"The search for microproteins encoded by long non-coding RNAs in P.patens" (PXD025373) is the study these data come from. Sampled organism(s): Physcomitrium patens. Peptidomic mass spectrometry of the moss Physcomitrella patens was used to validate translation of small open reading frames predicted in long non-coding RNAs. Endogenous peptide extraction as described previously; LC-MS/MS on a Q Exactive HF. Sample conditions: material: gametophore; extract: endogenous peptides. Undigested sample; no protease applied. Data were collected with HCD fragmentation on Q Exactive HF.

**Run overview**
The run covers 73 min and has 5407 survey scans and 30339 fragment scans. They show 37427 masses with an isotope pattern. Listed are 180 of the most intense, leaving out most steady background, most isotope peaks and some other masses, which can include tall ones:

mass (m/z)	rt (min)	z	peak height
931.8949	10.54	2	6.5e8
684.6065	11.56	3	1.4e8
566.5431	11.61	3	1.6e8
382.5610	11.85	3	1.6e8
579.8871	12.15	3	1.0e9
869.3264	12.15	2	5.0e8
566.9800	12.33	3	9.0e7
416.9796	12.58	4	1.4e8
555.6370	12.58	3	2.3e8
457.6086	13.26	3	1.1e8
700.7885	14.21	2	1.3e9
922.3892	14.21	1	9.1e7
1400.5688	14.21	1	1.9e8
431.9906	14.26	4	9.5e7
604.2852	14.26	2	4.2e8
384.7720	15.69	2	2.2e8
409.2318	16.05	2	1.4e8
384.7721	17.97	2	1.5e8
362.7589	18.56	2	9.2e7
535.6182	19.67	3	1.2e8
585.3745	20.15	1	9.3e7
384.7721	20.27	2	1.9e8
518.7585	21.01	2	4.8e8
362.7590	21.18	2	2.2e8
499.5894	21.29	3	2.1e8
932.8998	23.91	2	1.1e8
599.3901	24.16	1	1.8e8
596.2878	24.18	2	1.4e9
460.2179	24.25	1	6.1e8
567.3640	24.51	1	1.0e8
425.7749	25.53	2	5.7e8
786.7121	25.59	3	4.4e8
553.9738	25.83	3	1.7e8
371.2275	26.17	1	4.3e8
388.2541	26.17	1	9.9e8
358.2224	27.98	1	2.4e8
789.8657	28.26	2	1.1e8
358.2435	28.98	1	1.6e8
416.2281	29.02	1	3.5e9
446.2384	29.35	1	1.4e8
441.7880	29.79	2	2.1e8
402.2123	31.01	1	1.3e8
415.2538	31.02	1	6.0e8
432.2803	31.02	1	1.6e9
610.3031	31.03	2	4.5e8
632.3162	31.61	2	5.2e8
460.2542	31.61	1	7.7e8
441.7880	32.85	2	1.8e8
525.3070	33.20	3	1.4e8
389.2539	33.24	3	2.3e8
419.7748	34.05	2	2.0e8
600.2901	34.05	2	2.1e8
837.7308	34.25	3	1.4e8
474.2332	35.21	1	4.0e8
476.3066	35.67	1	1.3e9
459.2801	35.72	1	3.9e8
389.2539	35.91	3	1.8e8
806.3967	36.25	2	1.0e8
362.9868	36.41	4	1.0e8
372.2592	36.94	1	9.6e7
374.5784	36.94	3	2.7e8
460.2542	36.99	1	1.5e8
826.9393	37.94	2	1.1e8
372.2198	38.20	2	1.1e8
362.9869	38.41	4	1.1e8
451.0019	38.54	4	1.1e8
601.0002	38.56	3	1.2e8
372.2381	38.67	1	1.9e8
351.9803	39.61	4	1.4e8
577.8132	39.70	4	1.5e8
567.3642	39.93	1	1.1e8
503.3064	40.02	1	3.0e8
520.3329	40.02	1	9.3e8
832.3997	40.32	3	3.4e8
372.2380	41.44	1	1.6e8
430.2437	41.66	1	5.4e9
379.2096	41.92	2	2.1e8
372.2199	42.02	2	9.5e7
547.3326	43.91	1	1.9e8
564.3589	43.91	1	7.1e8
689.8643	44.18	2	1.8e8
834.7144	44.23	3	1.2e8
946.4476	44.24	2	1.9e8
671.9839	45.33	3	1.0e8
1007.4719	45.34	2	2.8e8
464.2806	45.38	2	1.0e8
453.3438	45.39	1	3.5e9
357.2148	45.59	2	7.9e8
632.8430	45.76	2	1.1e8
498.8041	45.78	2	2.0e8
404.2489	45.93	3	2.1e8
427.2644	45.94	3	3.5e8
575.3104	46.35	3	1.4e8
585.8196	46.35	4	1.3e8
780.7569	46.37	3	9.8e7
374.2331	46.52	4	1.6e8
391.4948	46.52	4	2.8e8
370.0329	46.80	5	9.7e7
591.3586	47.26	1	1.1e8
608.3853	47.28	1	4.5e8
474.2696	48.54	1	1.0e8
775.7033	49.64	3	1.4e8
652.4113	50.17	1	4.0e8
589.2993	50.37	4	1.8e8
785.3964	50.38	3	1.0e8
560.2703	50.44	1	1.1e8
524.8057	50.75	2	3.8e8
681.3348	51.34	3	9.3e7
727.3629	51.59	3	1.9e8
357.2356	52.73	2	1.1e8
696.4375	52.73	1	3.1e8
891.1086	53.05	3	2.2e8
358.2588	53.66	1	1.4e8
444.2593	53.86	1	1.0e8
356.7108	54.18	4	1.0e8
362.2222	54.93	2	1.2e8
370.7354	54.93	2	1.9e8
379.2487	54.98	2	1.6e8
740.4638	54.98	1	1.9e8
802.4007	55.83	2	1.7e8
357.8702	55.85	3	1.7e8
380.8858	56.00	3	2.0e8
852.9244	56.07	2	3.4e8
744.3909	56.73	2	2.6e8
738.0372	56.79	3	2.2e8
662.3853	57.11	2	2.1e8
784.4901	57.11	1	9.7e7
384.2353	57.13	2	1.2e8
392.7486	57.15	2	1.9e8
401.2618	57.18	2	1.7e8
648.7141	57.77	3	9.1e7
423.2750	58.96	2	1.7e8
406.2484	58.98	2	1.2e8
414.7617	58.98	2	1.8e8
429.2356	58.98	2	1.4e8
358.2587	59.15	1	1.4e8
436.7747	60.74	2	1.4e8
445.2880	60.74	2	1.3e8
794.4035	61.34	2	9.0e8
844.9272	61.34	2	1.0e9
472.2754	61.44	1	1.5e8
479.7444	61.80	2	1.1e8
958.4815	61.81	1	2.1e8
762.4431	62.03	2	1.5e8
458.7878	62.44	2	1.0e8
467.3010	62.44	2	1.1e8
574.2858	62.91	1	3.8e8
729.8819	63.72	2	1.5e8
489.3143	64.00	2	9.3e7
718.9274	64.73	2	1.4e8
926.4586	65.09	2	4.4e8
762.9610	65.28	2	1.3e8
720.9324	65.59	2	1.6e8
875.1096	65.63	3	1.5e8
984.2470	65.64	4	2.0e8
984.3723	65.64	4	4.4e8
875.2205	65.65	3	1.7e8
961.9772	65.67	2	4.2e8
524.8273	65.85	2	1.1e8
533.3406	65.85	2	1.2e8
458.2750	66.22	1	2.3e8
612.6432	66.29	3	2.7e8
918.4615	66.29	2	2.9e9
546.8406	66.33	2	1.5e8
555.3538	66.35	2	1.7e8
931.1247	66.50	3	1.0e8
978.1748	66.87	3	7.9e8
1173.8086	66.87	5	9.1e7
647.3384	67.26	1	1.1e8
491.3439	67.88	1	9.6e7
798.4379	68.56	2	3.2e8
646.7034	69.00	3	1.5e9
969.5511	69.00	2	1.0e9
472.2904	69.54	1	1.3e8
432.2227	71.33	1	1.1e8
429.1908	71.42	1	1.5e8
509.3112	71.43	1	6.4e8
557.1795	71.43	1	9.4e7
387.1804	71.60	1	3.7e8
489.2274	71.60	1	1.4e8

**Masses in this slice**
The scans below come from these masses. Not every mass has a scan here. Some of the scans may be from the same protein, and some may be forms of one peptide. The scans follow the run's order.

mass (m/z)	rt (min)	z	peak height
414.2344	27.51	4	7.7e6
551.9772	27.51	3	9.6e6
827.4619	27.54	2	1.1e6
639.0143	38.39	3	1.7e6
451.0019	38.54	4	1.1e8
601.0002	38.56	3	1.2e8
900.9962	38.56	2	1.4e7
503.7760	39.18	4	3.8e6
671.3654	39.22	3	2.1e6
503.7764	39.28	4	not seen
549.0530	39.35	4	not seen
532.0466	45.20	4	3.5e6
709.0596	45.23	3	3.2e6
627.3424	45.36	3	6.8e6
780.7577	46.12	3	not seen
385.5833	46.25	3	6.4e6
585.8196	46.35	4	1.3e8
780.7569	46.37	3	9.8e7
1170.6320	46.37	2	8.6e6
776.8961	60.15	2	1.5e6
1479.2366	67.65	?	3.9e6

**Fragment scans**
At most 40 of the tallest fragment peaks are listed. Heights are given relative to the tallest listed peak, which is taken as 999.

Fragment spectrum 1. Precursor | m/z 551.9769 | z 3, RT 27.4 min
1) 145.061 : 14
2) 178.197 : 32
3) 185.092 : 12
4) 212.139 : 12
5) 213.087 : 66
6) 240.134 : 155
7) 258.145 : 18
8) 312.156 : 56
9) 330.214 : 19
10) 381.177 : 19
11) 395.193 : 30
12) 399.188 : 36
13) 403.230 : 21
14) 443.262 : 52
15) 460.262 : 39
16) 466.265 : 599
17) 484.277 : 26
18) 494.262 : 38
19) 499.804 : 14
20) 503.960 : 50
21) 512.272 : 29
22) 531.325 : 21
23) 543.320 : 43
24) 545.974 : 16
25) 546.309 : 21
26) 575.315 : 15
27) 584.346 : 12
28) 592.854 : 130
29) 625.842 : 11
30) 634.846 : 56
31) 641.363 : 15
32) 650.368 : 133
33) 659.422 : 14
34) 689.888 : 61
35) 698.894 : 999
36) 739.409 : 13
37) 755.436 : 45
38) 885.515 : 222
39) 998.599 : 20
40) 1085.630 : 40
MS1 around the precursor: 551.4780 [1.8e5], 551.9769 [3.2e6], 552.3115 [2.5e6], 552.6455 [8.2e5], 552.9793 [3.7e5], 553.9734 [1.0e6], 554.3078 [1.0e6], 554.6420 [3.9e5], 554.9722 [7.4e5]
Peptide matches:
  GSLPDVSLPEKKAGQK | 0.99
Explained peaks: y13++ (698.89), y13+++ (466.27), y8 (885.52), b3-H2O (240.13), y12++ (650.37), y11++ (592.85), int. PD (213.09), y13-H2O++ (689.89), int. PDV (312.16), y8++ (443.26), y14+++ (503.96), y14++ (755.44), y10++ (543.32), y10 (1085.63), int. PDVS (399.19), int. PDVSL (512.27), y4 (403.23), y5 (531.33), precursor-H2O+++ isotope (546.31), y9 (998.60), y6++ (330.21), b3 (258.15), precursor-H2O+++ (545.97), y12-H2O++ (641.36), y6 (659.42), b2 (145.06), y9++ (499.80), y11-NH3++ (584.35), int. PD-CO (185.09)

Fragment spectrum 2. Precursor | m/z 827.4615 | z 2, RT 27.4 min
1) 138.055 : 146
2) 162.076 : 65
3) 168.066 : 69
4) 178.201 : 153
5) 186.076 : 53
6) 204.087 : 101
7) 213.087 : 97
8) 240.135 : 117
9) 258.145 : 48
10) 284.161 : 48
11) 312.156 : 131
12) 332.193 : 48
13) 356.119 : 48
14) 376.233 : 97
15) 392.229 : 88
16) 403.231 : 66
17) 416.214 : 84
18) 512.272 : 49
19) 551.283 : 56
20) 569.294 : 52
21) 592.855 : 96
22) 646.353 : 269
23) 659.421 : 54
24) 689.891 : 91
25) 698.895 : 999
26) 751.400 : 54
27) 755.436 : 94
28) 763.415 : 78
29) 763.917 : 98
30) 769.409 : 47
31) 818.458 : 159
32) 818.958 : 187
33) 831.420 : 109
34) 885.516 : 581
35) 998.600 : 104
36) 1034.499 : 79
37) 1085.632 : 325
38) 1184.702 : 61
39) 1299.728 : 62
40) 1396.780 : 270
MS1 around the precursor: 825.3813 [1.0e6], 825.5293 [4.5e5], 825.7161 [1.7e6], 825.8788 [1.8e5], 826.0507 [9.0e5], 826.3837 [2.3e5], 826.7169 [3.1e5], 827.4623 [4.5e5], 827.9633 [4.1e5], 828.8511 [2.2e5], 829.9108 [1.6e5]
Same neutral mass as scan 1, at another charge and at about the same time. Shared peaks include that scan's y4, y6, y8, y9, y10, y11++, y13++ and y14++.
Peptide matches:
  GSLPDVSLPEKKAGQK | 0.99
Explained peaks: y13++ (698.90), y8 (885.52), y10 (1085.63), y13 (1396.78), precursor-H2O++ isotope (818.96), precursor-H2O++ (818.46), int. PDV (312.16), b3-H2O (240.14), y9 (998.60), int. PD (213.09), y11++ (592.86), y14++ (755.44), y13-H2O++ (689.89), y4 (403.23), y12 (1299.73), y11 (1184.70), b6-H2O (551.28), b8-H2O (751.40), y6 (659.42), b6 (569.29), int. PDVSL (512.27), y3 (332.19), b3 (258.15), b8 (769.41)

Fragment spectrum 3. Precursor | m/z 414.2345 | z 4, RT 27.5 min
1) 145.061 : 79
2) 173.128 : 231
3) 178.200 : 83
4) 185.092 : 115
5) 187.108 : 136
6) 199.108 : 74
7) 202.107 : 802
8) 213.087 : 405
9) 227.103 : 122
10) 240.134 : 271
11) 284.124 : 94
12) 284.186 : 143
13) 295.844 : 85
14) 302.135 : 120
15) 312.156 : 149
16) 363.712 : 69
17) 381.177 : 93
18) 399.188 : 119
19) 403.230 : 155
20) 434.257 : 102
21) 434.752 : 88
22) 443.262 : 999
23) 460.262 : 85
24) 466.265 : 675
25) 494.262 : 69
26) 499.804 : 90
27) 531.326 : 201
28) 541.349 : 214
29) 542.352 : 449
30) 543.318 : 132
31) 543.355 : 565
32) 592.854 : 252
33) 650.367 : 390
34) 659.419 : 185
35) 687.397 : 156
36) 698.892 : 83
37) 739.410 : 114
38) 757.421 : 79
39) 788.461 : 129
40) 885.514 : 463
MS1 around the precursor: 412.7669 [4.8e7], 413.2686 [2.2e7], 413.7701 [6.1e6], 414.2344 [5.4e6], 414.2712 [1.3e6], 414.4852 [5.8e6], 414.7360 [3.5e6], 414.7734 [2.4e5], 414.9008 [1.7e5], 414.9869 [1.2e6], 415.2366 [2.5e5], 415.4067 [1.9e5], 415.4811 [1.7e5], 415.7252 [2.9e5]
The same neutral mass as scan 1, in a different charge state and at about the same time. Recurring here: that scan's y8, y8++, y9++, y10++, y11++, y12++, y13++ and y13+++.
Peptide matches:
  GSLPDVSLPEKKAGQK | 0.99
Explained peaks: y8++ (443.26), y13+++ (466.27), y8 (885.51), int. PD (213.09), y12++ (650.37), b3-H2O (240.13), y11++ (592.85), y5 (531.33), y6 (659.42), y4 (403.23), int. PDV (312.16), int. VS (187.11), y10++ (543.32), y7 (788.46), int. PE (227.10), int. DVS (302.14), int. PDVS (399.19), int. PD-CO (185.09), y8-H2O++ (434.26), int. DVS-H2O (284.12), y9++ (499.80), y8-NH3++ (434.75), y8+++ (295.84), y13++ (698.89), b2 (145.06), int. PE-CO (199.11)

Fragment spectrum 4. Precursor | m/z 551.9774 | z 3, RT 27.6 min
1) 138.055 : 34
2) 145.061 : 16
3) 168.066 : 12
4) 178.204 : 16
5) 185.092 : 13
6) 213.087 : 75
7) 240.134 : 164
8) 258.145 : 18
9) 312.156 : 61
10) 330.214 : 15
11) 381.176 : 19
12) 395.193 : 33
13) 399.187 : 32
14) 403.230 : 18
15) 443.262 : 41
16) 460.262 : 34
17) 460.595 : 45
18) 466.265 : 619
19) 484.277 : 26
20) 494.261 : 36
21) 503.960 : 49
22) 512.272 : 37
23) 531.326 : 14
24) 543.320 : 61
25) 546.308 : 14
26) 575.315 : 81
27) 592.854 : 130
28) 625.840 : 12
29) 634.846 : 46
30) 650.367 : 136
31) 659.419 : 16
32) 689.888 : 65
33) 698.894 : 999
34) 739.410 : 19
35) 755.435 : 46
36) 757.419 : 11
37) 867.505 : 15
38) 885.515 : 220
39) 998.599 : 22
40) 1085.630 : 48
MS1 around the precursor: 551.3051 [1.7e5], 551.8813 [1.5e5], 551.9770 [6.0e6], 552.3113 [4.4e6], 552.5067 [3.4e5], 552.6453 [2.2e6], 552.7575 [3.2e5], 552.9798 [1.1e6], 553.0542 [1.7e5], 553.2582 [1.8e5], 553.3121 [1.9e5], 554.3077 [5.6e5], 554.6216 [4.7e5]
Same neutral mass as scan 3, in a different charge state and at about the same time. Recurring here: that scan's y6, y8, y8++, y10++, y11++, y12++, y13++ and y13+++.
Peptide matches:
  GSLPDVSLPEKKAGQK | 0.99
Explained peaks: y13++ (698.89), y13+++ (466.27), y8 (885.52), b3-H2O (240.13), y12++ (650.37), y11++ (592.85), int. PD (213.09), y13-H2O++ (689.89), int. PDV (312.16), y10++ (543.32), y14+++ (503.96), y10 (1085.63), y14++ (755.44), y8++ (443.26), int. PDVSL (512.27), int. PDVS (399.19), y9 (998.60), b3 (258.15), y4 (403.23), y6 (659.42), b2 (145.06), y8-H2O (867.51), y6++ (330.21), y5 (531.33), int. PD-CO (185.09)

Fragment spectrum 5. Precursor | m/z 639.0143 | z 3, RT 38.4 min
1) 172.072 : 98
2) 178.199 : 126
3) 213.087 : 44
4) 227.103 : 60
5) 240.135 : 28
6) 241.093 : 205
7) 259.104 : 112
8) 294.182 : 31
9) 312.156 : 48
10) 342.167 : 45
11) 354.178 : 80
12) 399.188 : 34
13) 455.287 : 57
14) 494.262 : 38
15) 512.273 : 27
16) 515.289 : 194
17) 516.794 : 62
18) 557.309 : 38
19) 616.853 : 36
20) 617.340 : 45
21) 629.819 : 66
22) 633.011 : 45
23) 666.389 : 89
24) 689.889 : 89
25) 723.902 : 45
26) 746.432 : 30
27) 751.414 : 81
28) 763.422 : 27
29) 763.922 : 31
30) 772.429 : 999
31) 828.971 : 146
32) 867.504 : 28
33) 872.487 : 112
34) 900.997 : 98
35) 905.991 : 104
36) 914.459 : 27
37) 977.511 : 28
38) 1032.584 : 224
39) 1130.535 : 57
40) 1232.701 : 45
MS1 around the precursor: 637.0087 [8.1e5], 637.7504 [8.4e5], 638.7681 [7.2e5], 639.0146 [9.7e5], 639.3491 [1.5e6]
Peptide matches:
  NGSLPDVSLPEKKAGQKF | 0.99
Explained peaks: y14++ (772.43), y9 (1032.58), b3-H2O (241.09), y15++ (828.97), y16++ (872.49), b3 (259.10), y17++ (901.00), b2 (172.07), y12++ (666.39), b4-H2O (354.18), y9++ (516.79), int. PE (227.10), int. PDV (312.16), y11 (1232.70), y13++ (723.90), precursor-H2O+++ (633.01), int. PD (213.09), y11++ (616.85), int. PDVS (399.19), y2 (294.18), y14-NH3++ (763.92), y4++ (240.14), y14-H2O++ (763.42), int. PDVSL (512.27)

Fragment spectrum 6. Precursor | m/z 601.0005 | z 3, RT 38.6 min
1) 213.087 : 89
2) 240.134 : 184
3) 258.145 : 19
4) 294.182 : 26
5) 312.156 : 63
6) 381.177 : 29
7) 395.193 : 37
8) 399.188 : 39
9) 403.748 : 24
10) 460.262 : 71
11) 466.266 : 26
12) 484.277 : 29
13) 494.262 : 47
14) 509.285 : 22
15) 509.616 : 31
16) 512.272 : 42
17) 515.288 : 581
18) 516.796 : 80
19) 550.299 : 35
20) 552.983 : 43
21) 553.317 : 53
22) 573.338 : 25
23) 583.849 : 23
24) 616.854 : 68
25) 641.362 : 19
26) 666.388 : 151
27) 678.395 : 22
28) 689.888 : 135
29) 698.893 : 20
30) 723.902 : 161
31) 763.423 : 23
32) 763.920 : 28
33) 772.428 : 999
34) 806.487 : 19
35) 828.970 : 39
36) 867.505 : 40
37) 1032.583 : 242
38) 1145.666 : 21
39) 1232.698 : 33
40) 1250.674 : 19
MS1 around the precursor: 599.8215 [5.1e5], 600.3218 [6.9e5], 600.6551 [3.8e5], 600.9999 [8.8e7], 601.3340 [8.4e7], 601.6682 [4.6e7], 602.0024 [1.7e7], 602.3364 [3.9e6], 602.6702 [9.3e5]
Compared with scan 5, this peptide measures about 114.04 Da lighter. The peaks in common include that scan's y9, y9++, y11, y11++, y12++, y13++, y14++ and y15++.
Peptide matches:
  GSLPDVSLPEKKAGQKF | 0.99
Explained peaks: y14++ (772.43), y14+++ (515.29), y9 (1032.58), y4++ (240.13), y13++ (723.90), y12++ (666.39), int. PD (213.09), y9++ (516.80), y11++ (616.85), int. PDV (312.16), y15+++ isotope (553.32), y15+++ (552.98), int. PDVSL (512.27), int. PDVS (399.19), y15++ (828.97), y5 (550.30), y11 (1232.70), y14-NH3++ (763.92), y2 (294.18), y10++ (573.34), y7++ (403.75), y14-H2O++ (763.42), y6 (678.40), y10 (1145.67), y7 (806.49), b3 (258.15)

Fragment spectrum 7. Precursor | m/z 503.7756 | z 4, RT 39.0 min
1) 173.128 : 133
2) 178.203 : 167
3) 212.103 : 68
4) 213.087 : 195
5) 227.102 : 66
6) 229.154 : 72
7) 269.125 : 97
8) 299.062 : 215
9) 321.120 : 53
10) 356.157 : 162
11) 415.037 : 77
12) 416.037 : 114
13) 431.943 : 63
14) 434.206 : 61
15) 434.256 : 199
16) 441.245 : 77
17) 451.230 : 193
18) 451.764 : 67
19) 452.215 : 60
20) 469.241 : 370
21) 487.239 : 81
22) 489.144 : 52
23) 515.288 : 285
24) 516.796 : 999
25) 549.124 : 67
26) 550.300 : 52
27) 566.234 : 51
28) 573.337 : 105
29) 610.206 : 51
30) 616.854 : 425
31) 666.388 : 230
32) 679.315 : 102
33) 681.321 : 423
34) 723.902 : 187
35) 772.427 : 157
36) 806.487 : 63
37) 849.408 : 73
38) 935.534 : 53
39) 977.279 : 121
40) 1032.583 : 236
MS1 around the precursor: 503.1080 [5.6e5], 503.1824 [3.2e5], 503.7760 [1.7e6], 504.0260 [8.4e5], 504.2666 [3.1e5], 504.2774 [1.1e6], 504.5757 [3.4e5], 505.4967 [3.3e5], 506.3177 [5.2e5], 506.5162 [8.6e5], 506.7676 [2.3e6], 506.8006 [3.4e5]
Relative to scan 5, the neutral mass is about 97.05 Da heavier. The peaks in common include that scan's y9, y9++, y11++, y12++, y13++ and y14++. Shifted by that mass: scan 5's b2 to 269.13 (b3 here), b3 to 356.16 (b4 here).
Peptide matches:
  PNGSLPDVSLPEKKAGQKF | 0.99
Explained peaks: y9++ (516.80), y11++ (616.85), b7 (681.32), b5 (469.24), y14+++ (515.29), y9 (1032.58), y12++ (666.39), int. PD (213.09), b5-H2O (451.23), y13++ (723.90), b4 (356.16), y14++ (772.43), y10++ (573.34), b3 (269.13), a5 (441.25), b9-H2O (849.41), b2 (212.10), int. PE (227.10), y7 (806.49), b5-NH3 (452.22), y8 (935.53), y5 (550.30)

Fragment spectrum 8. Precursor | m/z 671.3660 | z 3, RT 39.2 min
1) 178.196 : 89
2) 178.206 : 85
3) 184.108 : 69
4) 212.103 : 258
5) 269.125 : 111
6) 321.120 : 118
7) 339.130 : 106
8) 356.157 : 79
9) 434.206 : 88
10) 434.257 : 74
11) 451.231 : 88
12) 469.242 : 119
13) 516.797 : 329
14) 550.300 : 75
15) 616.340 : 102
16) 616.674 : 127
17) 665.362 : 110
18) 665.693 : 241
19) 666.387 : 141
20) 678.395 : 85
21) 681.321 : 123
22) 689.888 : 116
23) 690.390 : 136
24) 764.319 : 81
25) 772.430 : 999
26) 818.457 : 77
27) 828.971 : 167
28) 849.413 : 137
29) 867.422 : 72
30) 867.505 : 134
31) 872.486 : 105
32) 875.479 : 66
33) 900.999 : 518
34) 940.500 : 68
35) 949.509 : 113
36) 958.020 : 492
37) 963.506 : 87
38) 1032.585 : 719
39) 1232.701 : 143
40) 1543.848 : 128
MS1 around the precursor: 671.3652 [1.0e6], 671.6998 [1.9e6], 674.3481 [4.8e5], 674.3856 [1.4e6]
The same neutral mass as scan 7, in a different charge state and at about the same time. The peaks in common include scan 7's b4, b5, b7, y5, y9, y9++, y12++ and y14++.
Peptide matches:
  PNGSLPDVSLPEKKAGQKF | 0.99
Explained peaks: y14++ (772.43), y9 (1032.59), y17++ (901.00), y18++ (958.02), y9++ (516.80), b2 (212.10), precursor-NH3+++ (665.69), y15++ (828.97), y11 (1232.70), y12++ (666.39), b9-H2O (849.41), y14 (1543.85), b7 (681.32), b5 (469.24), y18-NH3++ (949.51), b3 (269.13), precursor-H2O+++ (665.36), b4-NH3 (339.13), y16++ (872.49), b5-H2O (451.23), y6 (678.40), b4 (356.16), y5 (550.30), b9 (867.42), a2 (184.11)

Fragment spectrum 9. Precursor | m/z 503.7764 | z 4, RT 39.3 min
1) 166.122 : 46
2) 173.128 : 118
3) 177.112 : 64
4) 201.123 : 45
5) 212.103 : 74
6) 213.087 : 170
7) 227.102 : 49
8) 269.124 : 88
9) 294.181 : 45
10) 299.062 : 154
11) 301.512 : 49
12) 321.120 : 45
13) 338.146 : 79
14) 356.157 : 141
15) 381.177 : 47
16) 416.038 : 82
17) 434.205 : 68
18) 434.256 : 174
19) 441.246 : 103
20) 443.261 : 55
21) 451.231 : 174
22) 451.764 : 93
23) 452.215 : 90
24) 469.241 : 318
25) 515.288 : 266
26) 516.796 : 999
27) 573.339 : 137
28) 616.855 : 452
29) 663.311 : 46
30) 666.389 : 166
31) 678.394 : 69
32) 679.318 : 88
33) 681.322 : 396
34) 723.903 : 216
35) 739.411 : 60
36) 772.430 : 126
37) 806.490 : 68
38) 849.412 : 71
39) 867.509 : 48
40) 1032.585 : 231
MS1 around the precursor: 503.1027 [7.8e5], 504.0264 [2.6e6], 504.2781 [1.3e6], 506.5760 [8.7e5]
Same neutral mass as scan 8, at another charge and at about the same time. Shared peaks include scan 8's b4, b5, b7, y6, y9, y9++, y12++ and y14++.
Peptide matches:
  PNGSLPDVSLPEKKAGQKF | 0.99
Explained peaks: y9++ (516.80), y11++ (616.86), b7 (681.32), b5 (469.24), y14+++ (515.29), y9 (1032.59), y13++ (723.90), b5-H2O (451.23), int. PD (213.09), y12++ (666.39), b4 (356.16), y10++ (573.34), y14++ (772.43), int. SL-CO (173.13), a5 (441.25), b5-NH3 (452.22), b3 (269.12), b4-H2O (338.15), b2 (212.10), b9-H2O (849.41), y6 (678.39), y7 (806.49), int. PE (227.10), b7-H2O (663.31), y2 (294.18), int. SL (201.12)

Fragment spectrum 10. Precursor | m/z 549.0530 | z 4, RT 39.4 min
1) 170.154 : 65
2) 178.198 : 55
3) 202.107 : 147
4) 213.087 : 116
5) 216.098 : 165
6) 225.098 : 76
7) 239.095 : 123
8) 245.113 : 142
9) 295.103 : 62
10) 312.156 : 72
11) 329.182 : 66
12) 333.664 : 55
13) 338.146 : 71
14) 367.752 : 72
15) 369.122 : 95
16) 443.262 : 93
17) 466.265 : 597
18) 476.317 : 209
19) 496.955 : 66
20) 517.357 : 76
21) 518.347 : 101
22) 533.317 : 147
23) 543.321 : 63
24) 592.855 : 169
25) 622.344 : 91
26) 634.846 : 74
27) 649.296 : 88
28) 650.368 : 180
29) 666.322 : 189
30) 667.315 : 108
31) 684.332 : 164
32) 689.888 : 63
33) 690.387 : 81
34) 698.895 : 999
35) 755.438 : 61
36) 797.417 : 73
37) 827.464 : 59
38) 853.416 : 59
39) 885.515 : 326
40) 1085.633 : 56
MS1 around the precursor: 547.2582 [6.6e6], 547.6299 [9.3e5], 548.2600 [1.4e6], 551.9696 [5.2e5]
Against scan 4, the neutral mass is about 539.27 Da heavier. The peaks in common include that scan's y8++, y10, y10++, y11++, y12++, y13++, y13+++ and y14++. Moved by the same mass: scan 4's b2 to 684.33 (b7 here), b3 to 797.42 (b8 here).
Peptide matches:
  TNLPNGSLPDVSLPEKKAGQK | 0.90
Explained peaks: y13++ (698.90), y13+++ (466.27), y8 (885.52), b7-H2O (666.32), y12++ (650.37), y11++ (592.86), b2 (216.10), b7 (684.33), int. PD (213.09), y8++ (443.26), y18+++ (622.34), y13-NH3++ (690.39), b8 (797.42), b3-NH3 (312.16), b3 (329.18), y10++ (543.32), y13-H2O++ (689.89), y14++ (755.44), y16++ (827.46), y10 (1085.63)

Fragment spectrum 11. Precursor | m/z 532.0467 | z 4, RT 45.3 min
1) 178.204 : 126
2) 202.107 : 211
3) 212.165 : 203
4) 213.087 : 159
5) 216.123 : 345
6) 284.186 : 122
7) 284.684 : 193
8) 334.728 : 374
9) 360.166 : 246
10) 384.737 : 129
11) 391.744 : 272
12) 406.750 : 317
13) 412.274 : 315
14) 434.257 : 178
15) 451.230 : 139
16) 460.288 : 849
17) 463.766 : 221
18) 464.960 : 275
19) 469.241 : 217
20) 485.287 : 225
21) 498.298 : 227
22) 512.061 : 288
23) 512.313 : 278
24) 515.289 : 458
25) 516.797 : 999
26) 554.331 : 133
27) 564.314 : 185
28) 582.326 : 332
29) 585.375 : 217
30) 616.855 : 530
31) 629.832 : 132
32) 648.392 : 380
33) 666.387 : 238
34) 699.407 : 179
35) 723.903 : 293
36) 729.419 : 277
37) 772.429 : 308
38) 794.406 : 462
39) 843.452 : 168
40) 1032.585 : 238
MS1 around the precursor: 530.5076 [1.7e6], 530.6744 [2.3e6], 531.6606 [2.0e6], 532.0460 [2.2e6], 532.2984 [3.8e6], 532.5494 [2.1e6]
Relative to scan 9, the neutral mass is about 113.08 Da heavier. Shared peaks include that scan's y9, y9++, y11++, y12++, y13++, y14++ and y14+++. Moved by the same mass: that scan's b4 to 469.24 (b5 here), b5 to 582.33 (b6 here), b7 to 794.41 (b8 here).
Peptide matches:
  LPNGSLPDVSLPEKKAGQKF | 0.90
Explained peaks: y9++ (516.80), y11++ (616.86), b8 (794.41), y14+++ (515.29), b6 (582.33), y14++ (772.43), y13++ (723.90), y12++ (666.39), y9 (1032.59), b5 (469.24), b6-H2O (564.31), b5-H2O (451.23), a6 (554.33)

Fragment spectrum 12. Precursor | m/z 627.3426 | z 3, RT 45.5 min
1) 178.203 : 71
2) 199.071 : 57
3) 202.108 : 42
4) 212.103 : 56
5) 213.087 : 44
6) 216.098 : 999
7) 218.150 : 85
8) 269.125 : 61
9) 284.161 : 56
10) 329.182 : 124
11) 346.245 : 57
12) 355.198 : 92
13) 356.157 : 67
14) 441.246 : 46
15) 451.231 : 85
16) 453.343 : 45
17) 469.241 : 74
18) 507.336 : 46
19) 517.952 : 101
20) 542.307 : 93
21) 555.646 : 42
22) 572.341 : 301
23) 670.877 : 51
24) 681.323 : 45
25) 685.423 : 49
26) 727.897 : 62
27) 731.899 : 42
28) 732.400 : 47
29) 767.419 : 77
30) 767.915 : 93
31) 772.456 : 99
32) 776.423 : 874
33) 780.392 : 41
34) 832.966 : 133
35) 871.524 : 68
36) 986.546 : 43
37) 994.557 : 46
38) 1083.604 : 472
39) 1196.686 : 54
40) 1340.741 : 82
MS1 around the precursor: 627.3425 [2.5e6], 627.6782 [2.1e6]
Against scan 10, the neutral mass is about 313.18 Da lighter. Shared peaks include scan 10's b2 and b3. Shifted by that mass, divided by the ion's charge: that scan's y8 to 572.34 (y5 here), y10 to 772.46 (y7 here), y13++ to 542.31 (y10++ here), y16++ to 670.88 (y13++ here), y18+++ to 517.95 (y15+++ here).
Peptide matches:
  TNLPNGSLPDVSLPEKKA | 0.99
Explained peaks: b2 (216.10), y15++ (776.42), y10 (1083.60), y5 (572.34), y16++ (832.97), b3 (329.18), y15+++ (517.95), y7 (772.46), y10++ (542.31), y15-NH3++ (767.92), int. PEK (355.20), y2 (218.15), y13 (1340.74), y15-H2O++ (767.42), int. PNGSL (469.24), y8 (871.52), int. PNGS (356.16), y14++ (727.90), int. PNG (269.13), y3 (346.25), b2-NH3 (199.07), int. PN (212.10), y11 (1196.69), y13++ (670.88), y6 (685.42), int. PD (213.09), y9 (986.55), y16+++ (555.65), b8-NH3 (780.39)

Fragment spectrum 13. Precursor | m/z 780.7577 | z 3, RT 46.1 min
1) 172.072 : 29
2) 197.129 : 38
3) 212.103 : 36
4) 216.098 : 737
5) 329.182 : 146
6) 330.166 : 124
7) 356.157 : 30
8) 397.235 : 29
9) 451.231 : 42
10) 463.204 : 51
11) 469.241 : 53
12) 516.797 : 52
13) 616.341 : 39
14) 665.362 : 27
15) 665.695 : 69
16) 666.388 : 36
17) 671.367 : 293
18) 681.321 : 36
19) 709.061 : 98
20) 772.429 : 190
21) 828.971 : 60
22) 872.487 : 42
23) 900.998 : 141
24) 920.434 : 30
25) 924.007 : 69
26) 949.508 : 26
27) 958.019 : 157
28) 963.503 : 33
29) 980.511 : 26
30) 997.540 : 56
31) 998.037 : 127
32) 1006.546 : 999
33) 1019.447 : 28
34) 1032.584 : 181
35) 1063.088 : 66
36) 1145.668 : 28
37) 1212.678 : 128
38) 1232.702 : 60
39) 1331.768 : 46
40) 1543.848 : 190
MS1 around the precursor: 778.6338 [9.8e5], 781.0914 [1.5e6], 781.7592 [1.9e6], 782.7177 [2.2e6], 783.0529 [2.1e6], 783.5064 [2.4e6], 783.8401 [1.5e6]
Relative to scan 10, the neutral mass is about 147.07 Da heavier. Shared peaks include that scan's b2 and b3. Moved by the same mass, divided by the ion's charge: that scan's y8 to 1032.58 (y9 here), y8++ to 516.80 (y9++ here), y10 to 1232.70 (y11 here), y11++ to 666.39 (y12++ here), y13++ to 772.43 (y14++ here).
Peptide matches:
  TNLPNGSLPDVSLPEKKAGQKF | 0.99
Explained peaks: y19++ (1006.55), b2 (216.10), y19+++ (671.37), y14++ (772.43), y14 (1543.85), y9 (1032.58), y18++ (958.02), b3 (329.18), y17++ (901.00), y19-NH3++ (998.04), y20+++ (709.06), y20++ (1063.09), y11 (1232.70), y15++ (828.97), y19-H2O++ (997.54), int. PNGSL (469.24), y9++ (516.80), y12 (1331.77), y16++ (872.49), int. PN (212.10), y12++ (666.39), int. PNGS (356.16), int. NG (172.07), y10 (1145.67), y18-NH3++ (949.51)

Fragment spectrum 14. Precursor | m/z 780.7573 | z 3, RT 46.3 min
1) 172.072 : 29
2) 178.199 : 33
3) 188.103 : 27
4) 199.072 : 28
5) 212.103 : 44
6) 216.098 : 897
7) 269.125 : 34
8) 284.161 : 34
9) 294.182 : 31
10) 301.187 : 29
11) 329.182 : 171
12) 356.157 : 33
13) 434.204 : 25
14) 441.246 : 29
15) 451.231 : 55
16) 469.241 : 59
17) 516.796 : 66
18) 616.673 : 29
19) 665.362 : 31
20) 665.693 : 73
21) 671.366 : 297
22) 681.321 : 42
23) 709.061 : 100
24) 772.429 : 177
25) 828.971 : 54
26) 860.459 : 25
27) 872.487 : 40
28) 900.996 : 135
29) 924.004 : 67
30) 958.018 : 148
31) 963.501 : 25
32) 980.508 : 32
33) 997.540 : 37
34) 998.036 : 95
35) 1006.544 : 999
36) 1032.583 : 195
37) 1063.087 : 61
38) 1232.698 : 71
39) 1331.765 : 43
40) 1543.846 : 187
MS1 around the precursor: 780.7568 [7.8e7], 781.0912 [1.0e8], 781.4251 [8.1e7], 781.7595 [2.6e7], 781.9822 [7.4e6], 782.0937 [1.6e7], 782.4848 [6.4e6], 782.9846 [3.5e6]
Same precursor as scan 13 and at about the same time. Shared peaks include scan 13's y15++, y16++, y17++, y18++, y19++, y19+++, y20++ and y20+++.
Peptide matches:
  TNLPNGSLPDVSLPEKKAGQKF | 0.99
Explained peaks: y19++ (1006.54), b2 (216.10), y19+++ (671.37), y9 (1032.58), y14 (1543.85), y14++ (772.43), b3 (329.18), y18++ (958.02), y17++ (901.00), y20+++ (709.06), y19-NH3++ (998.04), y11 (1232.70), y9++ (516.80), y20++ (1063.09), int. PNGSL (469.24), y15++ (828.97), int. PN (212.10), y12 (1331.77), y16++ (872.49), y19-H2O++ (997.54), int. PNG (269.13), int. PNGS (356.16), y2 (294.18), int. NG (172.07), a3 (301.19), b2-NH3 (199.07), a2 (188.10)

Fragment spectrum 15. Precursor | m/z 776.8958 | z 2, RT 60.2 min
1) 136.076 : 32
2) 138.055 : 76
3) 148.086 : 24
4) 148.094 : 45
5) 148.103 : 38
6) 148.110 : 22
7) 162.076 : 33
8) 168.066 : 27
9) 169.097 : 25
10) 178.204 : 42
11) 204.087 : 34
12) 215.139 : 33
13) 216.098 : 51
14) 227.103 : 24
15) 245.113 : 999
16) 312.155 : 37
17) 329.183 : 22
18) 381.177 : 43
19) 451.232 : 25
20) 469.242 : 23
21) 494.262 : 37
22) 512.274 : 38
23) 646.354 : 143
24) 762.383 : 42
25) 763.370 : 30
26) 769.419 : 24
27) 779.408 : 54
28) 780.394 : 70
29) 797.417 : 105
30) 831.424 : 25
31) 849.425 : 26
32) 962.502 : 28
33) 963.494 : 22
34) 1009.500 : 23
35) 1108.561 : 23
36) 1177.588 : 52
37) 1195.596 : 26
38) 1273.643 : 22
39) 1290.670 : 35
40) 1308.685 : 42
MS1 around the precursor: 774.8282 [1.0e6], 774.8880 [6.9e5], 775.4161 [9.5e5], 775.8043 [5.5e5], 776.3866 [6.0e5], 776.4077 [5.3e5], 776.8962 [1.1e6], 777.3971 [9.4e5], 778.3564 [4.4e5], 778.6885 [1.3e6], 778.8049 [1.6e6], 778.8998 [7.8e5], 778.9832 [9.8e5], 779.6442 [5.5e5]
Relative to scan 12, the neutral mass is about 327.23 Da lighter. Shared peaks include that scan's b2 and b3. Moved by the same mass: that scan's y5 to 245.11 (y2 here).
Peptide matches:
  TNLPNGSLPDVSLPE | 0.99
Explained peaks: y2 (245.11), b8 (797.42), b8-NH3 (780.39), b8-H2O (779.41), b12-H2O (1177.59), b2 (216.10), b13 (1308.69), int. PDVSL (512.27), b3-NH3 (312.16), b13-H2O (1290.67), b12 (1195.60), a8 (769.42), y2-H2O (227.10), b10 (1009.50), int. PNGSL (469.24), b11 (1108.56), b3 (329.18)

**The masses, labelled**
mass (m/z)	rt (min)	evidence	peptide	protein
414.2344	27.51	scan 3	GSLPDVSLPEKKAGQK	Uncharacterized protein (A0A2K1IX92)
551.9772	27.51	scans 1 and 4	GSLPDVSLPEKKAGQK	Uncharacterized protein (A0A2K1IX92)
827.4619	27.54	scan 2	GSLPDVSLPEKKAGQK	Uncharacterized protein (A0A2K1IX92)
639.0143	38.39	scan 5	NGSLPDVSLPEKKAGQKF	Uncharacterized protein (A0A2K1IX92)
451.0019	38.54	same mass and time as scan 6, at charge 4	GSLPDVSLPEKKAGQKF	Uncharacterized protein (A0A2K1IX92)
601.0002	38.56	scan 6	GSLPDVSLPEKKAGQKF	Uncharacterized protein (A0A2K1IX92)
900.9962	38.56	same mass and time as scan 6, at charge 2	GSLPDVSLPEKKAGQKF	Uncharacterized protein (A0A2K1IX92)
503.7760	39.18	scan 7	PNGSLPDVSLPEKKAGQKF	Uncharacterized protein (A0A2K1IX92)
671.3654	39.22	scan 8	PNGSLPDVSLPEKKAGQKF	Uncharacterized protein (A0A2K1IX92)
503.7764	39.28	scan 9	PNGSLPDVSLPEKKAGQKF	Uncharacterized protein (A0A2K1IX92)
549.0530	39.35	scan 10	TNLPNGSLPDVSLPEKKAGQK	Uncharacterized protein (A0A2K1IX92)
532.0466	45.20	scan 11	LPNGSLPDVSLPEKKAGQKF	Uncharacterized protein (A0A2K1IX92)
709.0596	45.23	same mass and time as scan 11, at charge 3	LPNGSLPDVSLPEKKAGQKF	Uncharacterized protein (A0A2K1IX92)
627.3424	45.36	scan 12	TNLPNGSLPDVSLPEKKA	Uncharacterized protein (A0A2K1IX92)
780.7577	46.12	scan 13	TNLPNGSLPDVSLPEKKAGQKF	Uncharacterized protein (A0A2K1IX92)
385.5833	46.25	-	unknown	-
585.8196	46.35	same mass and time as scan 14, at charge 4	TNLPNGSLPDVSLPEKKAGQKF	Uncharacterized protein (A0A2K1IX92)
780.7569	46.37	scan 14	TNLPNGSLPDVSLPEKKAGQKF	Uncharacterized protein (A0A2K1IX92)
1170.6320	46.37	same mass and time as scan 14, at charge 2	TNLPNGSLPDVSLPEKKAGQKF	Uncharacterized protein (A0A2K1IX92)
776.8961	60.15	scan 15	TNLPNGSLPDVSLPE	Uncharacterized protein (A0A2K1IX92)
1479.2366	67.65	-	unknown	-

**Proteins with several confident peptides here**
- Scans 1, 2, 3, 4, 5, 6, 7, 8, 9, 10, 11, 12, 13, 14 and 15: 9 peptides of Uncharacterized protein (LOC112272658, A0A2K1IX92). These scans cover residues 257-278 of its 278 residues.